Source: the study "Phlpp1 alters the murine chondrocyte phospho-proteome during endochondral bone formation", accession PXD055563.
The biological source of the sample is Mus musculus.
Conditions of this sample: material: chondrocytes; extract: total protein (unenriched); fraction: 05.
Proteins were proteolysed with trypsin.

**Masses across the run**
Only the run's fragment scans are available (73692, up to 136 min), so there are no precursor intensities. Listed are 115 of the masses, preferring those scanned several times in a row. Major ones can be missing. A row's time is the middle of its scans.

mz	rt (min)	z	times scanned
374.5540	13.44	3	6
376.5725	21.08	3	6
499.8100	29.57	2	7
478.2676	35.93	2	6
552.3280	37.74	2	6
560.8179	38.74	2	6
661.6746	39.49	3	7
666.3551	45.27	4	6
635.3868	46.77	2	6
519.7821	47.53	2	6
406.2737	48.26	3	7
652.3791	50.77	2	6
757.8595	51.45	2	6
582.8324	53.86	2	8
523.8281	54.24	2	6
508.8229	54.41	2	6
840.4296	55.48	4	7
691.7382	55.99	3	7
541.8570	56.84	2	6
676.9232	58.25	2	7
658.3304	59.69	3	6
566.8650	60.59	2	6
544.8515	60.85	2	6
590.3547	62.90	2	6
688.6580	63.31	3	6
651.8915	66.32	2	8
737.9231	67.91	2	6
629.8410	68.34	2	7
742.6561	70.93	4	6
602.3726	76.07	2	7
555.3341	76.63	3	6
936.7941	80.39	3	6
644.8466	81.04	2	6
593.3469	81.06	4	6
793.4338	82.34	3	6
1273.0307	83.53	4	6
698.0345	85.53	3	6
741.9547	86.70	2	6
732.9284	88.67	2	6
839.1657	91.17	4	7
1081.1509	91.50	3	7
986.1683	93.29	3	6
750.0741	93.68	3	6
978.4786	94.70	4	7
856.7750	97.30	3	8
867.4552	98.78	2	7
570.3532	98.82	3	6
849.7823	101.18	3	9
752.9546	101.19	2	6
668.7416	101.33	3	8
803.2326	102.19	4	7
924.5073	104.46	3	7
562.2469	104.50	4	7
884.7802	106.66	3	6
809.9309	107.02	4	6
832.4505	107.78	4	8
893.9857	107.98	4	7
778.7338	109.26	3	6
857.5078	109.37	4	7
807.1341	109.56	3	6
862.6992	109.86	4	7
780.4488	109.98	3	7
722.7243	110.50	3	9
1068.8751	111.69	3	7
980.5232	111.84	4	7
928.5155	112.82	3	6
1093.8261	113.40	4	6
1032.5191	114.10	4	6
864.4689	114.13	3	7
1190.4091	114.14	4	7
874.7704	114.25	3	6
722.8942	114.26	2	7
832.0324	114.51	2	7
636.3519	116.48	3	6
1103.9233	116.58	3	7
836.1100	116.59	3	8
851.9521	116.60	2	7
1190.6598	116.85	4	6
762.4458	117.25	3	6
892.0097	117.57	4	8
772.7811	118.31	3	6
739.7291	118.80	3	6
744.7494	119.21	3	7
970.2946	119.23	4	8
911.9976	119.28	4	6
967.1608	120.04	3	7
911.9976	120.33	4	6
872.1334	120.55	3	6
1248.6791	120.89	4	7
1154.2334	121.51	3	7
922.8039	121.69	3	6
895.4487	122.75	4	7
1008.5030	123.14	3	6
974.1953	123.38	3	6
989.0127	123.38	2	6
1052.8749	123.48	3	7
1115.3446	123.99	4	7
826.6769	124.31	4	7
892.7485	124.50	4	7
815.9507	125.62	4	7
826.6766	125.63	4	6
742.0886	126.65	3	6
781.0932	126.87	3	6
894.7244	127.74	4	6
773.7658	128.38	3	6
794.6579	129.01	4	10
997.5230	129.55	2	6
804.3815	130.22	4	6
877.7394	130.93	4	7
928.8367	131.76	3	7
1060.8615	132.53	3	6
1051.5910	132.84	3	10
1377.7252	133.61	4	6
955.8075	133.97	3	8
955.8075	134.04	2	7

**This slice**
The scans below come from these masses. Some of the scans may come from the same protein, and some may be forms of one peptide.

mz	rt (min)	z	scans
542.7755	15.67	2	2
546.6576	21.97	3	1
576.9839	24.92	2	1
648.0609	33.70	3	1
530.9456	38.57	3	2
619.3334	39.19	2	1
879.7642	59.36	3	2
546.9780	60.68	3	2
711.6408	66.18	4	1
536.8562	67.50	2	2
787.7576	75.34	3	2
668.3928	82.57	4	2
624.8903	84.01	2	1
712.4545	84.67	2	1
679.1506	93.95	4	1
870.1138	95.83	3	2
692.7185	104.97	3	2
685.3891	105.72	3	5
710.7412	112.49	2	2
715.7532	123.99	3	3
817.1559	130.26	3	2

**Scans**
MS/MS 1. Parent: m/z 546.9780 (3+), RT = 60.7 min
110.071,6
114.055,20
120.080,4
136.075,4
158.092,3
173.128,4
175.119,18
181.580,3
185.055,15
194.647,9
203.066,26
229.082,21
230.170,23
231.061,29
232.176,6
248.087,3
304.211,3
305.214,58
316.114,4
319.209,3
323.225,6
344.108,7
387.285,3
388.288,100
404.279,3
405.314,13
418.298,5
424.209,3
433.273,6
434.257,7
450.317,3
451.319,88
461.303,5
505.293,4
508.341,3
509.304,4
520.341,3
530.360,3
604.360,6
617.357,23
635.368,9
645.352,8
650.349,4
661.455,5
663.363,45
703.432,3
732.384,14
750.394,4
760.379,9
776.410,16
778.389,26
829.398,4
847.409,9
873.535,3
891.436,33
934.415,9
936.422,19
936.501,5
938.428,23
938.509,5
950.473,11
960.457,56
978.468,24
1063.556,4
Interpretation: [+42.0106]-ADDK[+304.2071]DSLPK[+304.2071]
Reliability: very strong, 99%
From: Predicted gene, 58354 (Gm58354, A0AAQ4VMW9)
Fragment matches:
y1	451.319
intact tag	305.214
b6-H2O	960.457
internal DDK[+304.2071]	663.363
b5	891.436
internal DDK[+304.2071]D	778.389
b6	978.468
internal K[+304.2071]DS-H2O	617.357
b2	229.082
b1	114.055
b4	776.410
a6	950.473
internal K[+304.2071]DS	635.368
b3	344.108
y3	661.455
internal DK[+304.2071]DS	750.394
a3	316.114
y2-H2O	530.360

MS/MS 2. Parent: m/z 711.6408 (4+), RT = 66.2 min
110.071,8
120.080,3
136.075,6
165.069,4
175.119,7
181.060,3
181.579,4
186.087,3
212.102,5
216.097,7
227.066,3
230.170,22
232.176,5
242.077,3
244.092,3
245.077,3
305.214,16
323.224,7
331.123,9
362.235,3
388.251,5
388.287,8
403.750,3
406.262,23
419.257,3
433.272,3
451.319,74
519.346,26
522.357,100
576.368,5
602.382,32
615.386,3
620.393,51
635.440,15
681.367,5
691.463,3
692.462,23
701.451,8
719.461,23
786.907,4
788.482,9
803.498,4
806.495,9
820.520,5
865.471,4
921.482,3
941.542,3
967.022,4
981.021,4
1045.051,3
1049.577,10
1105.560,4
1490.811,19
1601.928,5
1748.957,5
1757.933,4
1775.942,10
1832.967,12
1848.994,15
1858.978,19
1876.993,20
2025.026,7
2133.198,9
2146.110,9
Interpretation: [+304.2071]-TITVSQDEGVRPSTTM[+15.9949]QGLAK[+304.2071]
Reliability: very strong, 99%
From: 3-ketoacyl-CoA thiolase A, peroxisomal (Acaa1a, Q921H8) (or a close relative)
Fragment matches:
y2	522.357
y1	451.319
b3	620.393
b3-H2O	602.382
b2	519.346
y4	692.462
b4	719.461
b1	406.262
b15	1876.993
b11	1490.811
b15-H2O	1858.978
intact tag	305.214
y3	635.440
a15	1848.994
b14	1775.942
b7	1049.577
internal SQD	331.123
b5	806.495
b5-H2O	788.482
b4-H2O	701.451
internal SQ	216.097
y5	820.520
y13-CH4SO	1601.928
b14-H2O	1757.933
y5-NH3	803.498
a4	691.463
internal DE	245.077
internal QG	186.087
internal DE-H2O	227.066
internal QD	244.092

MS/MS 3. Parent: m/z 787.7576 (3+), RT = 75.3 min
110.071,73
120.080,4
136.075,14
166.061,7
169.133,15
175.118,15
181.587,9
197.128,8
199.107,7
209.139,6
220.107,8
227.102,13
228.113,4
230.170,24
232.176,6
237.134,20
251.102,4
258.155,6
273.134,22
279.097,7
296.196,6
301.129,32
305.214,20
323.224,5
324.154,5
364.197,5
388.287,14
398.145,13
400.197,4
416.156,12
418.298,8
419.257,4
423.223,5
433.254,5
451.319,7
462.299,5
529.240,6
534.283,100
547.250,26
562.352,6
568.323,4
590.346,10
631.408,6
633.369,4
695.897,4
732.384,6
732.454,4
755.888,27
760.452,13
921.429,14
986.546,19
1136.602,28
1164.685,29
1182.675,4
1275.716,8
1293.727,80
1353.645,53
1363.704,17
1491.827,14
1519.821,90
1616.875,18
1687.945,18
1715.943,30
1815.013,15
Interpretation: [+304.2071]-GGDPTK[+304.2071]EPEPVVHYDI
Reliability: very strong, 99%
From: NADH dehydrogenase [ubiquinone] 1 beta subcomplex subunit 8, mitochondrial (Ndufb8, Q9D6J5)
Fragment matches:
b3	534.283
b9	1519.821
b7	1293.727
H immonium	110.071
internal HY	301.129
b11	1715.943
b6	1164.685
y4	547.250
internal HY-CO	273.134
intact tag	305.214
internal VH	237.134
internal PTK[+304.2071]EPE	986.546
a11	1687.945
b10	1616.875
internal PV-CO	169.133
b12	1815.013
Y immonium	136.075
a9	1491.827
internal EP	227.102
internal PTK[+304.2071]E	760.452
internal HYD	416.156
internal PV	197.128
b7-H2O	1275.716
internal PT	199.107
internal YD	279.097
internal K[+304.2071]E	562.352
internal PVV	296.196
internal VH-CO	209.139
b5	732.384
internal PTK[+304.2071]	631.408
y4-H2O	529.240
internal PEP	324.154
internal PVVH	433.254
internal PEPV	423.223
b8²⁺	695.897
b2	419.257
internal YD-CO	251.102
internal VHY	400.197

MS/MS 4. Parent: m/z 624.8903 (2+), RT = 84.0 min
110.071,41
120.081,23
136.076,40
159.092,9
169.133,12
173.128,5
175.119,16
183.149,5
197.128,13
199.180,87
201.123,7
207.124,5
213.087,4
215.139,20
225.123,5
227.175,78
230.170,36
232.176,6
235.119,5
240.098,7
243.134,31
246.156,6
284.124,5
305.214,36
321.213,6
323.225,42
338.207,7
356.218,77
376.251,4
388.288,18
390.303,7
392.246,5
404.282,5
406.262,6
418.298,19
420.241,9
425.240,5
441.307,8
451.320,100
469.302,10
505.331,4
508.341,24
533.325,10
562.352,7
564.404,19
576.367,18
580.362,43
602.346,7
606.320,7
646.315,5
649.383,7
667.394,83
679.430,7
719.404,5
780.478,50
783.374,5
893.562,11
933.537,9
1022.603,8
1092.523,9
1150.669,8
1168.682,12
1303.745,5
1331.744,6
Interpretation: LIEILSEK[+304.2071]
Reliability: very strong, 99%
From: Ribosome-binding protein 1 (Rrbp1, Q99PL5)
Fragment matches:
y1	451.320
a2	199.180
y3	667.394
b2	227.175
b3	356.218
y4	780.478
y2	580.362
intact tag	305.214
internal IE	243.134
internal IE-CO	215.139
y5	893.562
b4	469.302
y6	1022.603
a4	441.307
internal LS	201.123
y2-H2O	562.352
b3-H2O	338.207
y3-H2O	649.383
internal IE-H2O	225.123
internal LS-CO	173.128

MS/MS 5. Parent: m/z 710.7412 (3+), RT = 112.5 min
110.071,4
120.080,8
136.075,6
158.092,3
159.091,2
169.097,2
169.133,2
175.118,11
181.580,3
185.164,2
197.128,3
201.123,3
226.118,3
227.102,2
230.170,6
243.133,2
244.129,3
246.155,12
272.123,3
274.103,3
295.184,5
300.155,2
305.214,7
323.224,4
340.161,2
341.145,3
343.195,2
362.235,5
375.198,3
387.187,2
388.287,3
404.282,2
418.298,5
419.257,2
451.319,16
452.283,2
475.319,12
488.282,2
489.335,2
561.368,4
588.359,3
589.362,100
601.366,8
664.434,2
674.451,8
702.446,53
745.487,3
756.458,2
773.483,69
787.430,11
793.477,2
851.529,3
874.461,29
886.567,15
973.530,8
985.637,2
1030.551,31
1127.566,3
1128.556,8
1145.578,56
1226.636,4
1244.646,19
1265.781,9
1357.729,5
Interpretation: [+304.2071]-GLNIALVN[+0.9840]GVSGELLEAR
Reliability: strong, 90%
From: Protein FAM3A (Fam3a, Q9D8T0)
Fragment matches:
b3	589.362
b5	773.483
y11	1145.578
b4	702.446
y10	1030.551
y8	874.461
y12	1244.646
b6	886.567
b2	475.319
y2	246.155
y1	175.118
y7	787.430
y9	973.530
a4	674.451
y11-NH3	1128.556
y5	601.366
intact tag	305.214
y13	1357.729
b1	362.235
y12-H2O	1226.636
a3	561.368
y11-H2O	1127.566
y3	375.198
internal SGE	274.103
y1-NH3	158.092
internal GVS-H2O	226.118
a5	745.487
internal VN[+0.9840]G	272.123
internal GVS	244.129
internal GEL	300.155
y4	488.282
internal SGEL	387.187
b7	985.637
internal EL	243.133
b5-NH3	756.458

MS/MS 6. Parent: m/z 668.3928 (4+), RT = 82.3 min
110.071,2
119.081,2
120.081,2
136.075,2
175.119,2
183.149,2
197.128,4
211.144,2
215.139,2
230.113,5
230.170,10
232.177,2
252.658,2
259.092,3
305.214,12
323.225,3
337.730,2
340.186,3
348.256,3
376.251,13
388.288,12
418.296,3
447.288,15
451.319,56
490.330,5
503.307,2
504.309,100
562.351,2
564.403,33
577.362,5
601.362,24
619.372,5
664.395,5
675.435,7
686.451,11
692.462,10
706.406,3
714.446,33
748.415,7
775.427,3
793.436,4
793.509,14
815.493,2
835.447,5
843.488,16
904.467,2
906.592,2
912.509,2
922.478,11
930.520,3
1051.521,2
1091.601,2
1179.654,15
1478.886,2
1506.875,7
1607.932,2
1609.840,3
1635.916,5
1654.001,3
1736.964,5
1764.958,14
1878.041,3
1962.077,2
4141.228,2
Interpretation: [+304.2071]-AAGPLESSGK[+304.2071]EEITQLK[+304.2071]
Reliability: very strong, 99%
From: Ribosome-binding protein 1 (Rrbp1, Q99PL5)
Fragment matches:
b3	504.309
y1	451.319
b5	714.446
y2	564.403
b4	601.362
b6	843.488
b2	447.288
y4	793.509
b12	1764.958
b1	376.251
intact tag	305.214
a5	686.451
y3	692.462
y3-NH3	675.435
internal GK[+304.2071]EE	748.415
b10	1506.875
b11	1635.916
internal GK[+304.2071]E	619.372
internal GK[+304.2071]	490.330
internal SGK[+304.2071]	577.362
a12	1736.964
internal SSGK[+304.2071]	664.395
internal TQ	230.113
internal IT-H2O	197.128
internal EE	259.092
b7	930.520
internal SGK[+304.2071]E	706.406
internal PLE	340.186
a1	348.256
b13	1878.041
y9	1654.001
b14-NH3	1962.077
internal K[+304.2071]E	562.351
internal IT	215.139
y5	906.592
a6	815.493
a10	1478.886
internal PL-CO	183.149
a11	1607.932
b7-H2O	912.509
internal PL	211.144

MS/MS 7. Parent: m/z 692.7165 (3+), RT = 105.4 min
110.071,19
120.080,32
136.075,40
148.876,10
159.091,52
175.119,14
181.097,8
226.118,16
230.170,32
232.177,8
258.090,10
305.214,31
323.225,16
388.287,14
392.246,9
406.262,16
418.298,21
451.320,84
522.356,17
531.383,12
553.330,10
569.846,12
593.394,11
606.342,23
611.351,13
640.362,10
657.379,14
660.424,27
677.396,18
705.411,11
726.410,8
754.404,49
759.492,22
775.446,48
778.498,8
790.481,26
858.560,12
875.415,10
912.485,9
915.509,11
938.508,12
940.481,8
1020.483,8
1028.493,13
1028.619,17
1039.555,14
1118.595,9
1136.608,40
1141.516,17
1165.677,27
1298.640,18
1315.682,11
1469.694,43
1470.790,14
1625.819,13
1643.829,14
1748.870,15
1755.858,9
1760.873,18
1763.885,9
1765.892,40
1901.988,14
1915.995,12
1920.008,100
Interpretation: [+304.2071]-SVDVILDDDLVDK[+304.2071] + a sodium ion in place of a proton (+21.982 Da) (site open)
Reliability: weak, 40%
From: DNA replication licensing factor MCM3 (Mcm3, P25206), if the peptide is right
Fragment matches:
y1	451.320
intact tag	305.214
b3	606.342
b9	1298.640
y10	1470.790
b12	1625.819
b4	705.411
y5	915.509
b1	392.246
y4	778.498

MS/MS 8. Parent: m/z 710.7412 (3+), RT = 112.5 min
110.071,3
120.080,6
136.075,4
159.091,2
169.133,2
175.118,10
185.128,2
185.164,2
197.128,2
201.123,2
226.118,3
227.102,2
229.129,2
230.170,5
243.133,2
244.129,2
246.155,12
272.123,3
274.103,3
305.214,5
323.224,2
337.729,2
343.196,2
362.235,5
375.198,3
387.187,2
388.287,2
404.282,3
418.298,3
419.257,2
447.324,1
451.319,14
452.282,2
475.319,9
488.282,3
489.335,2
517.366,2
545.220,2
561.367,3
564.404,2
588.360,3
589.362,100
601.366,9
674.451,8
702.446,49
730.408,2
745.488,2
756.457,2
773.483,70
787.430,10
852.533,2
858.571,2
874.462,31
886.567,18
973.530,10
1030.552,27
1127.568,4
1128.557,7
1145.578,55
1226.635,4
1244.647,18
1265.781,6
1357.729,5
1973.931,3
The same precursor as scan 5 and at about the same time. Shared peaks include scan 5's y5, y7, y8, y9, y10, y11, y12 and y13.
Interpretation: [+304.2071]-GLNIALVN[+0.9840]GVSGELLEAR
Reliability: very strong, 99%
From: Protein FAM3A (Fam3a, Q9D8T0)
Fragment matches:
b3	589.362
b5	773.483
y11	1145.578
b4	702.446
y8	874.462
y10	1030.552
y12	1244.647
b6	886.567
y2	246.155
y7	787.430
y1	175.118
y9	973.530
y5	601.366
b2	475.319
a4	674.451
y11-NH3	1128.557
b1	362.235
intact tag	305.214
y13	1357.729
y12-H2O	1226.635
y11-H2O	1127.568
y3	375.198
internal SGE	274.103
a3	561.367
internal VN[+0.9840]G	272.123
y4	488.282
internal GVS-H2O	226.118
a5	745.488
internal SGEL	387.187
a6	858.571
b5-NH3	756.457
internal EL	243.133
y6	730.408
internal GVS	244.129
internal IA	185.128
y2-NH3	229.129
a2	447.324

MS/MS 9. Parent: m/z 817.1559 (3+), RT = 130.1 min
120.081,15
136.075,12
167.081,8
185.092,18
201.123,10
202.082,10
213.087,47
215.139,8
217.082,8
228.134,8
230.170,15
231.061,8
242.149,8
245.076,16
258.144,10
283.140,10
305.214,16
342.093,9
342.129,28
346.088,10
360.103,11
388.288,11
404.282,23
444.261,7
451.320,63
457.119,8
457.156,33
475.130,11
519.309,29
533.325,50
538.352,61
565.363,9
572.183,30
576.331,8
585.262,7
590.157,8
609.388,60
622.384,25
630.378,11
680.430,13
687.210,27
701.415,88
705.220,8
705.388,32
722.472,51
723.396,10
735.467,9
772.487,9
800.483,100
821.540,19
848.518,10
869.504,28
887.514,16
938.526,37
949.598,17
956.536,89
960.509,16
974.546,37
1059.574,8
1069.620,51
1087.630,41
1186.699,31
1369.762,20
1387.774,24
Interpretation: [+304.2071]-VEPAVSSIVNSIQVLASK[+304.2071]
Reliability: very strong, 99%
From: Ribosome-binding protein 1 (Rrbp1, Q99PL5)
Fragment matches:
b5	800.483
b7-H2O	956.536
b4	701.415
y1	451.320
y2	538.352
y3	609.388
y4	722.472
b8-H2O	1069.620
b2	533.325
b8	1087.630
b7	974.546
b9	1186.699
b6-H2O	869.504
b11	1387.774
b1	404.282
b11-H2O	1369.762
y5	821.540
y6	949.598
b6	887.514
intact tag	305.214
b3	630.378
internal SI	201.123
internal AVS	258.144
internal NS	202.082
a5	772.487
internal IQ	242.149
internal QV	228.134

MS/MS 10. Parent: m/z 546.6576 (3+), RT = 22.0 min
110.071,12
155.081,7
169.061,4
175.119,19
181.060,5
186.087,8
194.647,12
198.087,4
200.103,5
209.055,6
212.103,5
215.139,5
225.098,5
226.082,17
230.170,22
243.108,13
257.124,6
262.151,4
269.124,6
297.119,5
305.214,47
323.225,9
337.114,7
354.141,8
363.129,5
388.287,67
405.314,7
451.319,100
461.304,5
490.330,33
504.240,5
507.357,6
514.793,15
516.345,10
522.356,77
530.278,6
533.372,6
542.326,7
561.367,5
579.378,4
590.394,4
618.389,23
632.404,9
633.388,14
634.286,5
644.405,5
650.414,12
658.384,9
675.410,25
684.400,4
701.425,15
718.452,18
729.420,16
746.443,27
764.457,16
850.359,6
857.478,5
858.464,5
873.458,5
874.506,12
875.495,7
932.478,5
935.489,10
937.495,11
Interpretation: K[+304.2071]GQGAQNQAK[+304.2071]
Reliability: weak, 60%
Lower-ranked matches: [+304.2071]-KGQGAQNQAK[+304.2071] - weak, 40%
From: Ribosome-binding protein 1 (Rrbp1, Q99PL5)
Fragment matches, assuming the first:
y1	451.319
y2	522.356
intact tag	305.214
b2	490.330
b5	746.443
b4	675.410
b3	618.389
a5	718.452
y4	764.457
b5-NH3	729.420
y3-NH3	633.388
internal QN	243.108
b6	874.506
y3	650.414
y3-H2O	632.404
b4-NH3	658.384
internal GQ	186.087
a1	405.314
y5-NH3	875.495
internal QGA	257.124
internal AQ	200.103
b6-NH3	857.478
a3	590.394

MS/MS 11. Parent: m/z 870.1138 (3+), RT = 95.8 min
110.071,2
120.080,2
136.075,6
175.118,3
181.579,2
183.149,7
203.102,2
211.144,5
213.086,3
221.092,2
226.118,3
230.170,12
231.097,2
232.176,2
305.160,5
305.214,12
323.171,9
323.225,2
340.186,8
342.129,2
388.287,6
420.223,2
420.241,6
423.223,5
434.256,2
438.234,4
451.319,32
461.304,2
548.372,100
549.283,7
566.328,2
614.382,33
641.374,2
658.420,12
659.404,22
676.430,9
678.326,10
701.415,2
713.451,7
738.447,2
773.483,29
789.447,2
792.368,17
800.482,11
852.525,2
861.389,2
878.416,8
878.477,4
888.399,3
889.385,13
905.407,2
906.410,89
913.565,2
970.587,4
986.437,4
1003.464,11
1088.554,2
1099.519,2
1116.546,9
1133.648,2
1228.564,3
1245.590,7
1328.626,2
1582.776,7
Interpretation: [+304.2071]-DEENNPLETEYGLSVYK[+304.2071]
Reliability: very strong, 99%
From: DNA replication licensing factor MCM3 (Mcm3, P25206)
Fragment matches:
b5	906.410
y2	614.382
y1	451.319
b4	792.368
b5-NH3	889.385
intact tag	305.214
b6	1003.464
y4	800.482
b3	678.326
b7	1116.546
internal PLE	340.186
a5	878.416
b2	549.283
internal PL-CO	183.149
y3	713.451
b8	1245.590
b1	420.241
Y immonium	136.075
internal PL	211.144
y6	970.587
b6-NH3	986.437
b8-NH3	1228.564
b5-H2O	888.399
internal ET-H2O	213.086
internal YG	221.092
internal ET	231.097
b7-NH3	1099.519
a7	1088.554
y5	913.565
y7	1133.648
b9-H2O	1328.626
internal ET-CO	203.102

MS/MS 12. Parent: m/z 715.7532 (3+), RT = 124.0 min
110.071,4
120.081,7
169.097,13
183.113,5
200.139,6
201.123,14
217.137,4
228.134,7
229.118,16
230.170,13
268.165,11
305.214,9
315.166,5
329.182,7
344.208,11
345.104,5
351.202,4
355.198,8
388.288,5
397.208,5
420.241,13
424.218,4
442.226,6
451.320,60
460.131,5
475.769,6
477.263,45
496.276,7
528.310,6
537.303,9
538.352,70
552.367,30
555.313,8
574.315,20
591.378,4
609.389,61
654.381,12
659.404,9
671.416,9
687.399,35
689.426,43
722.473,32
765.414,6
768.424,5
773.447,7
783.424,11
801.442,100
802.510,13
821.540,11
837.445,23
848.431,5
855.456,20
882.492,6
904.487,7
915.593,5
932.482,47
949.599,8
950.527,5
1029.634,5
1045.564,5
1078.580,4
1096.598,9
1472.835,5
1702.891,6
Against scan 9, the neutral mass is about 304.21 Da lighter. Shared peaks include scan 9's y1, y2, y3, y4, y5 and y6. Moved by the same mass: that scan's b2 to 229.118, b4 to 397.208, b5 to 496.276, b8 to 783.424, b9 to 882.492.
Interpretation: VEPAVSSIVNSIQVLASK[+304.2071]
Reliability: very strong, 99%
From: Ribosome-binding protein 1 (Rrbp1, Q99PL5)
Fragment matches:
y2	538.352
y3	609.389
y1	451.320
y4	722.473
b2	229.118
a2	201.123
y5	821.540
internal PAV	268.165
b8	783.424
intact tag	305.214
internal PAVSSI	555.313
y6	949.599
internal PAVS	355.198
b5	496.276
internal SIQ	329.182
b9	882.492
internal PAVSS	442.226
b8-H2O	765.414
b4	397.208
internal NSI	315.166
y3-H2O	591.378

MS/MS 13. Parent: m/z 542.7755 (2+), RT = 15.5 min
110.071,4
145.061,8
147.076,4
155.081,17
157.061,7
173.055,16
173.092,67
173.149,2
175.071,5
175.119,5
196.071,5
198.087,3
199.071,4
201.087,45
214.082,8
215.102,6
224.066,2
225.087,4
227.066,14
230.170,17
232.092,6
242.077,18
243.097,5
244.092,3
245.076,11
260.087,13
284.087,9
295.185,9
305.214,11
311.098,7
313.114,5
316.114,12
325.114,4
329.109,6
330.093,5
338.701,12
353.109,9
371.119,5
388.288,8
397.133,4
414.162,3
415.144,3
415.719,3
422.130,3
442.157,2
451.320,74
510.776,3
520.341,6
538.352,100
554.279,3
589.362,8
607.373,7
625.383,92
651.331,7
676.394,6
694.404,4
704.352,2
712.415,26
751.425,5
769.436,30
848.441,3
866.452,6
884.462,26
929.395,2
Interpretation: AEDGSSSK[+304.2071]
Reliability: very strong, 99%
From: Ribosome-binding protein 1 (Rrbp1, Q99PL5)
Fragment matches:
y2	538.352
y3	625.383
y1	451.320
a2	173.092
b2	201.087
y5	769.436
y6	884.462
y4	712.415
internal DGS-H2O	242.077
internal DG	173.055
internal ED-H2O	227.066
internal DGS	260.087
b3	316.114
intact tag	305.214
internal ED	245.076
internal GS	145.061
internal GSS-H2O	214.082
y3-H2O	607.373
internal SS-H2O	157.061
internal GSS	232.092
y6-H2O	866.452
y2-H2O	520.341
internal SS	175.071
y5-H2O	751.425
internal SS-CO	147.076
y4-H2O	694.404
b5-H2O	442.157

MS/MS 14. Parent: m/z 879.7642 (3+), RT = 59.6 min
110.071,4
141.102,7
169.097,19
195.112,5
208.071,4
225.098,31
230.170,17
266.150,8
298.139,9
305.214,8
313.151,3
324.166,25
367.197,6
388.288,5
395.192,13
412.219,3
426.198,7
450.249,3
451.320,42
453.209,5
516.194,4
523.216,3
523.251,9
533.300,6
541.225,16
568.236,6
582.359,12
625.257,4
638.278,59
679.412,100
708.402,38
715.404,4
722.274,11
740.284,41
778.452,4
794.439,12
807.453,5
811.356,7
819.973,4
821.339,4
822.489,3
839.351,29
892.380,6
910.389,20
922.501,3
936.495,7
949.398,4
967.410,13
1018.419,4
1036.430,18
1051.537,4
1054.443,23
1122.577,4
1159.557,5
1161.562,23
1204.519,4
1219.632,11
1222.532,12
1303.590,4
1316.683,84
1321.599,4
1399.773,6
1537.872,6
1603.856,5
Interpretation: SHVEDGDVAGSPAVPPAEQDPMK[+304.2071]
Reliability: very strong, 99%
From: Ribosome-binding protein 1 (Rrbp1, Q99PL5)
Fragment matches:
y3	679.412
y9	1316.683
internal PPAEQD	638.278
y1	451.320
b7	740.284
b2	225.098
b8	839.351
b3	324.166
b11	1054.443
b9	910.389
internal PA	169.097
b11-H2O	1036.430
internal PAEQD	541.225
b10	967.410
internal PPAE	395.192
y2	582.359
b13	1222.532
y4	794.439
b7-H2O	722.274
y8	1219.632
internal PPAEQ	523.251
internal PAE	298.139
intact tag	305.214
internal PPA	266.150
a8	811.356
internal PAEQ	426.198
internal PA-CO	141.102
b5	568.236
b9-H2O	892.380
b4	453.209
internal PP	195.112
y7	1122.577
b14	1321.599
b14-H2O	1303.590
b8-H2O	821.339
b6	625.257
H immonium	110.071
b13-H2O	1204.519
b10-H2O	949.398
y6	1051.537
internal AGSP	313.151
y5	922.501

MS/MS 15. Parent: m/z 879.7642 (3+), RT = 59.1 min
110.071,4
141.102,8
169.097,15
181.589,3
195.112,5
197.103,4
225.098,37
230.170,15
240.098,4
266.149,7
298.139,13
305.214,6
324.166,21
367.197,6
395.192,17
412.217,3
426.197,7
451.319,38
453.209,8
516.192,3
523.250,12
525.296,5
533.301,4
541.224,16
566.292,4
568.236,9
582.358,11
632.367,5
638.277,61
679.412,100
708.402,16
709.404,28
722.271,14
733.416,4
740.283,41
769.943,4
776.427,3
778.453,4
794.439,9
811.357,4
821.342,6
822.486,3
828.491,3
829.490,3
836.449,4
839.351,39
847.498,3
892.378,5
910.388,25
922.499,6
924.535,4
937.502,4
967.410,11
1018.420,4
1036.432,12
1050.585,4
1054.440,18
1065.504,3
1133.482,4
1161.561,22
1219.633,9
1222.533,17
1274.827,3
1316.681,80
The same precursor as scan 14. Recurring here: that scan's b13, y1, y2, y3, y4, y5, y8 and y9.
Interpretation: SHVEDGDVAGSPAVPPAEQDPMK[+304.2071]
Reliability: very strong, 99%
From: Ribosome-binding protein 1 (Rrbp1, Q99PL5)
Fragment matches:
y3	679.412
y9	1316.681
internal PPAEQD	638.277
b7	740.283
b8	839.351
y1	451.319
b2	225.098
b9	910.388
b3	324.166
b11	1054.440
internal PPAE	395.192
b13	1222.533
internal PAEQD	541.224
internal PA	169.097
b7-H2O	722.271
internal PAE	298.139
b11-H2O	1036.432
internal PPAEQ	523.250
b10	967.410
y2	582.358
y4	794.439
b5	568.236
y8	1219.633
internal PA-CO	141.102
b4	453.209
internal PAEQ	426.197
internal PPA	266.149
y5	922.499
b8-H2O	821.342
intact tag	305.214
b9-H2O	892.378
internal PP	195.112
a8	811.357
a2	197.103
H immonium	110.071
b12-H2O	1133.482
y4-H2O	776.427

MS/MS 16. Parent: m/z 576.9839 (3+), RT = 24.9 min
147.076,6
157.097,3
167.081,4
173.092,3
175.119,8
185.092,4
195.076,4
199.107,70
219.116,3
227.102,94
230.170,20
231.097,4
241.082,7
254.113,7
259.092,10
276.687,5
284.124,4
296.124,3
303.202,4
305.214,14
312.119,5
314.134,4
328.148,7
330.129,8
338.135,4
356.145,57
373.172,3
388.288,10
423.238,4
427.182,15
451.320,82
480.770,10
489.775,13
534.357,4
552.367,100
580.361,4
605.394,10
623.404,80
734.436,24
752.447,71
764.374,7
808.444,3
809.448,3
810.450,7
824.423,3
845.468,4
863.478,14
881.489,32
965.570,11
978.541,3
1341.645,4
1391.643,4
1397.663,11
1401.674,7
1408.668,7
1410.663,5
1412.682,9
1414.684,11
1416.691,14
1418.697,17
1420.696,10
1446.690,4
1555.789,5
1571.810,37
Interpretation: [+304.2071]-SQEDTEQK[+304.2071]R
Reliability: strong, 90%
From: DNA replication licensing factor MCM3 (Mcm3, P25206)
Fragment matches:
intact tag	305.214
y5	965.570
y1	175.119
b4	764.374

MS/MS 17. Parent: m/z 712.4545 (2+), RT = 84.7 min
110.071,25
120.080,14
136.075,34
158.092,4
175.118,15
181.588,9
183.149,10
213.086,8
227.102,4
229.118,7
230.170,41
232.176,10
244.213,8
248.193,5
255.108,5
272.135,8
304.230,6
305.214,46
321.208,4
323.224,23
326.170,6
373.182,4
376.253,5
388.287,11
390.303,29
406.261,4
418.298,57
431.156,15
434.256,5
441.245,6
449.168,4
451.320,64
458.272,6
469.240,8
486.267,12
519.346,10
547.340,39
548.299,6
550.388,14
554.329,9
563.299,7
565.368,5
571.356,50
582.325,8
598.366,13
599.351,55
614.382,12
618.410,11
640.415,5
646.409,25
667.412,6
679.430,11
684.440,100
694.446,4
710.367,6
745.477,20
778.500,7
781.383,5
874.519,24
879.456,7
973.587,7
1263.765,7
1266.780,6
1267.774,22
Interpretation: [+304.2071]-LEVVEVK[+304.2071]
Reliability: very strong, 99%
From: Receptor-type tyrosine-protein phosphatase mu (Ptprm, P28828)
Fragment matches:
y1	451.320
b1	418.298
intact tag	305.214
b2	547.340
a1	390.303
b3	646.409
b5	874.519
b4	745.477
y2	550.388
y3	679.430
a3	618.410
a2	519.346
b6	973.587
y4	778.500

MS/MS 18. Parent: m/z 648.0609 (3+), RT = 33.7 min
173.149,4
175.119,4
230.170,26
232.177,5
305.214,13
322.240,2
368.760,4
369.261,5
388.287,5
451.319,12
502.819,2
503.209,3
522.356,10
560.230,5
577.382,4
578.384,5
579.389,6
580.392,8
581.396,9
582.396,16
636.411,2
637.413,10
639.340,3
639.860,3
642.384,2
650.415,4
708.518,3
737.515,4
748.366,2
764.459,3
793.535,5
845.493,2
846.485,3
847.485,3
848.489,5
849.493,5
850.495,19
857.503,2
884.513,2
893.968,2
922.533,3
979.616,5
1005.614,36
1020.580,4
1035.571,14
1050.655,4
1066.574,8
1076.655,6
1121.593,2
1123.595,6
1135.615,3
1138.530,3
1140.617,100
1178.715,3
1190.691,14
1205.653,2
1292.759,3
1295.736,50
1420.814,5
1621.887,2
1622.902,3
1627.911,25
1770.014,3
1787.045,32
Interpretation: [+304.2071]-K[+304.2071]GQGAQNQAK[+304.2071]
Reliability: strong, 90%
From: Ribosome-binding protein 1 (Rrbp1, Q99PL5)
Fragment matches:
intact tag	305.214
y1	451.319
y2	522.356
b4	979.616
b1²⁺	369.261
b8	1420.814
y3	650.415
b1	737.515
b5	1050.655
y7	1020.580
b7	1292.759
b6	1178.715
y4	764.459
y9	1205.653
parent-NH3³⁺	642.384

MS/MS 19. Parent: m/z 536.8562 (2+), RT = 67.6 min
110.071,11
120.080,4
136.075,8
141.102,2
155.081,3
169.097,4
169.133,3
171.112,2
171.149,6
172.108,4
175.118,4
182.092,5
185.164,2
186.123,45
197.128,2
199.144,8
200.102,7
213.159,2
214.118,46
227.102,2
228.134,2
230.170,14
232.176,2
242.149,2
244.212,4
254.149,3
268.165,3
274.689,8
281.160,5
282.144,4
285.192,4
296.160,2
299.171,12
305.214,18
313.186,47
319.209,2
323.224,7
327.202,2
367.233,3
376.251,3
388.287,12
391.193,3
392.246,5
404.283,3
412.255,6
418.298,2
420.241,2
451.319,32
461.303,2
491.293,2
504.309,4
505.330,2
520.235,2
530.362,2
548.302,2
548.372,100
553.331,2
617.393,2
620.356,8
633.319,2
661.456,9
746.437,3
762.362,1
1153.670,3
Interpretation: NVVVIPK[+304.2071]
Reliability: strong, 95%
From: Aldose reductase-related protein 2 (Akr1b8, P45377) (or a close relative)
Fragment matches:
y2	548.372
b3	313.186
b2	214.118
a2	186.123
y1	451.319
intact tag	305.214
y3	661.456
internal VV	199.144
b4	412.255
internal VV-CO	171.149
a3	285.192
internal VI-CO	185.164
b3-NH3	296.160
internal VI	213.159
y2-H2O	530.362

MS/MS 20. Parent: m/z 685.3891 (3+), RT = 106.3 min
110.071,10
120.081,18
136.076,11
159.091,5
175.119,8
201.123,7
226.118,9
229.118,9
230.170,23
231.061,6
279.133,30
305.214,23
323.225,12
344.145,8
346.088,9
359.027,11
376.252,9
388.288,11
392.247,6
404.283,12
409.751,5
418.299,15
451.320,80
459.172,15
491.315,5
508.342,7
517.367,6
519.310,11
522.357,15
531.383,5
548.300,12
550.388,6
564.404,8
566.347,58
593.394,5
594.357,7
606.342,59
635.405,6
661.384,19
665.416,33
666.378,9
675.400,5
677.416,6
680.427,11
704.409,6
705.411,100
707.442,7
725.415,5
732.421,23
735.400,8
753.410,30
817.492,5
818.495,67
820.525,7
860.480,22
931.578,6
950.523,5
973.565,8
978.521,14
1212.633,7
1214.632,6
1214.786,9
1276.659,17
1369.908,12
Interpretation: [+304.2071]-SVDVILDDDLVDK[+304.2071]
Reliability: very strong, 99%
From: DNA replication licensing factor MCM3 (Mcm3, P25206)
Fragment matches:
b4	705.411
y1	451.320
b5	818.495
b3	606.342
y2	566.347
y3	665.416
intact tag	305.214
b9	1276.659
internal LDDD	459.172
internal LD	229.118
internal DDD	346.088
y9-H2O²⁺	666.378
internal LDD	344.145
internal LD-CO	201.123
b6	931.578
internal DD	231.061
a4	677.416
b1	392.247
b2	491.315

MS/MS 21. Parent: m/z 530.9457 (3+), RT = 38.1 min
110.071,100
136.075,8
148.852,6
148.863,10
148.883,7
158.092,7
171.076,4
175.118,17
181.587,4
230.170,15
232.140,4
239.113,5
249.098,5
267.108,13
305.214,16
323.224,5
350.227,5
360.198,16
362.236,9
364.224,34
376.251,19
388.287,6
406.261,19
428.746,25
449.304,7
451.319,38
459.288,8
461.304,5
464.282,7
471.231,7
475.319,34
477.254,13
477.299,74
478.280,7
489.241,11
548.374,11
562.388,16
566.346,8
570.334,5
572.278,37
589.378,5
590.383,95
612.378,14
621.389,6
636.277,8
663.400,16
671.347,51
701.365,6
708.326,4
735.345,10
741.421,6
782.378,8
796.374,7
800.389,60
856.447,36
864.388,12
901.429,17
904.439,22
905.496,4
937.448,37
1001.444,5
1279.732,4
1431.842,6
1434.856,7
Interpretation: [+304.2071]-TAIHEVM[+15.9949]EQGR
Reliability: very strong, 99%
From: DNA replication licensing factor MCM3 (Mcm3, P25206)
Fragment matches:
H immonium	110.071
b3	590.383
b2	477.299
y7-CH4SO	800.389
b9-H2O²⁺	671.347
y5-CH4SO	572.278
y8-CH4SO	937.448
b4²⁺	364.224
b5²⁺	428.746
b1	406.261
y1	175.118
a3	562.388
intact tag	305.214
y3	360.198
internal HE	267.108
y7	864.388
y4	489.241
y6	735.345
y5	636.277
b2-H2O	459.288
y4-H2O	471.231
a2	449.304
b6²⁺	478.280
y1-NH3	158.092
y8	1001.444
internal HE-CO	239.113
internal HE-H2O	249.098
y2	232.140

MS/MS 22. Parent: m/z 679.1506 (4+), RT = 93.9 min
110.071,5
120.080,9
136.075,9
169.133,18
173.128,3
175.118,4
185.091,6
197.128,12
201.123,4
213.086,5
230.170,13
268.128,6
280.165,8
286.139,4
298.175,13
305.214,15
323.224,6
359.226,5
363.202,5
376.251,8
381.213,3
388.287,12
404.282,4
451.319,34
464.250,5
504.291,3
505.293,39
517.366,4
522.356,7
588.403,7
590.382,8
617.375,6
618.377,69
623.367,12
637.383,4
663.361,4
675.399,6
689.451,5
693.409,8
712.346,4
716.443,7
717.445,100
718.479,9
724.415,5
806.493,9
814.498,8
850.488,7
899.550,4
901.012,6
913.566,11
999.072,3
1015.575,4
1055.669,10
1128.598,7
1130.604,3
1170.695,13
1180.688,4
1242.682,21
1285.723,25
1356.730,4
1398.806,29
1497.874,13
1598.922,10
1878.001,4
Interpretation: [+304.2071]-AEIVPVTTTVLDDK[+304.2071]GDK[+304.2071]
Reliability: very strong, 99%
From: 3-ketoacyl-CoA thiolase A, peroxisomal (Acaa1a, Q921H8)
Fragment matches:
b4	717.445
b3	618.377
b2	505.293
y1	451.319
y7	1398.806
y6	1285.723
internal VP-CO	169.133
intact tag	305.214
y8	1497.874
y5	1170.695
internal PVT	298.175
y3	623.367
internal VP	197.128
b6	913.566
y4	1055.669
y9	1598.922
b5	814.498
internal PVT-H2O	280.165
b1	376.251
a3	590.382
y10²⁺	850.488
y11²⁺	901.012
a4	689.451
internal DDK[+304.2071]	663.361
internal VT	201.123
internal VT-CO	173.128
y13²⁺	999.072

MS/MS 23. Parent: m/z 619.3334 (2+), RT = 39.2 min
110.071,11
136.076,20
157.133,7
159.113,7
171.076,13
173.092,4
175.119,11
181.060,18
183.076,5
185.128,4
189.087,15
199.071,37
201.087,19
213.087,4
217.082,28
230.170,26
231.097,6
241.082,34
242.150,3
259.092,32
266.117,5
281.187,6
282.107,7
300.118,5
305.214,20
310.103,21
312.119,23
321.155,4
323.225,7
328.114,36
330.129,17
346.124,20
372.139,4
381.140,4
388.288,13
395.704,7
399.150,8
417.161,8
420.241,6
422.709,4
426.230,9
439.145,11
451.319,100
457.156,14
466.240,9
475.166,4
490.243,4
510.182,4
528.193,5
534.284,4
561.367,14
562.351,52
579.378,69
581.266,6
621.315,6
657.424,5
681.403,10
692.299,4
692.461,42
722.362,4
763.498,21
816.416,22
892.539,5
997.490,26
Interpretation: ESEEALQK[+304.2071]
Reliability: very strong, 99%
From: Ribosome-binding protein 1 (Rrbp1, Q99PL5)
Fragment matches:
y1	451.319
y2	579.378
y2-NH3	562.351
y3	692.461
b2-H2O	199.071
b3-H2O	328.114
internal EE-H2O	241.082
internal EE	259.092
b2	217.082
internal EEA-H2O	312.119
y4	763.498
intact tag	305.214
b3	346.124
internal EA	201.087
internal EEA	330.129
a2	189.087
y2-H2O	561.367
b4-H2O	457.156
internal SEEA	417.161
internal AL-CO	157.133
internal EE-CO	231.097
b5-H2O	528.193
y5	892.539
internal EA-H2O	183.076
internal AL	185.128
b4	475.166
internal EA-CO	173.092
internal LQ	242.150

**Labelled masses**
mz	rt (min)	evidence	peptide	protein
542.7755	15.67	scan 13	AEDGSSSK[+304.2071]	Rrbp1
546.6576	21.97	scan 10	K[+304.2071]GQGAQNQAK[+304.2071] (site uncertain)	Rrbp1
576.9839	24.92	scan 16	[+304.2071]-SQEDTEQK[+304.2071]R	Mcm3
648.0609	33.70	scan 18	[+304.2071]-K[+304.2071]GQGAQNQAK[+304.2071]	Rrbp1
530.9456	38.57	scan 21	[+304.2071]-TAIHEVM[+15.9949]EQGR	Mcm3
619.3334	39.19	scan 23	ESEEALQK[+304.2071]	Rrbp1
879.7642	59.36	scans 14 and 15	SHVEDGDVAGSPAVPPAEQDPMK[+304.2071]	Rrbp1
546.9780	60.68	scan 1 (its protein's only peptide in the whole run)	[+42.0106]-ADDK[+304.2071]DSLPK[+304.2071]	Predicted gene, 58354 (A0AAQ4VMW9) (rests on one peptide)
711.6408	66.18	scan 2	[+304.2071]-TITVSQDEGVRPSTTM[+15.9949]QGLAK[+304.2071]	Acaa1a (or a close relative)
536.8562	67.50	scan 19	NVVVIPK[+304.2071]	Akr1b8 (or a close relative)
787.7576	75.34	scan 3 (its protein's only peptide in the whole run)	[+304.2071]-GGDPTK[+304.2071]EPEPVVHYDI	Ndufb8 (rests on one peptide)
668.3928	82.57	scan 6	[+304.2071]-AAGPLESSGK[+304.2071]EEITQLK[+304.2071]	Rrbp1
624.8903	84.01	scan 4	LIEILSEK[+304.2071]	Rrbp1
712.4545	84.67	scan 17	[+304.2071]-LEVVEVK[+304.2071]	Ptprm
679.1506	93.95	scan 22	[+304.2071]-AEIVPVTTTVLDDK[+304.2071]GDK[+304.2071]	Acaa1a
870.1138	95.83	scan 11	[+304.2071]-DEENNPLETEYGLSVYK[+304.2071]	Mcm3
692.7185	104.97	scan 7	[+304.2071]-SVDVILDDDLVDK[+304.2071] and a sodium ion in place of a proton (+21.982 Da), position not fixed by the fragments (only a guess)	Mcm3, if the peptide is right
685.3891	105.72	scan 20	[+304.2071]-SVDVILDDDLVDK[+304.2071]	Mcm3
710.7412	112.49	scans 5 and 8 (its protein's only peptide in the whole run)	[+304.2071]-GLNIALVN[+0.9840]GVSGELLEAR	Fam3a (rests on one peptide)
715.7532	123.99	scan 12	VEPAVSSIVNSIQVLASK[+304.2071]	Rrbp1
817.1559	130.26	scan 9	[+304.2071]-VEPAVSSIVNSIQVLASK[+304.2071]	Rrbp1

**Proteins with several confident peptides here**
- Scans 2 and 22: 2 peptides of 3-ketoacyl-CoA thiolase A, peroxisomal (Acaa1a, Q921H8). These scans cover residues 221-237 and 239-259 of its 424 residues. 1 of the peptides could also come from a close relative.
- Scans 4, 6, 9, 10, 12, 13, 14, 15, 18 and 23: 7 peptides of Ribosome-binding protein 1 (Rrbp1, Q99PL5). These scans cover residues 149-166, 200-209, 873-880, 1078-1085, 1462-1484, 1529-1545 and 1593-1600 of its 1605 residues.
- Scans 11, 16, 20 and 21: 4 peptides of DNA replication licensing factor MCM3 (Mcm3, P25206). These scans cover residues 178-194, 216-228, 420-430 and 681-689 of its 812 residues. Scan 7 may belong here too.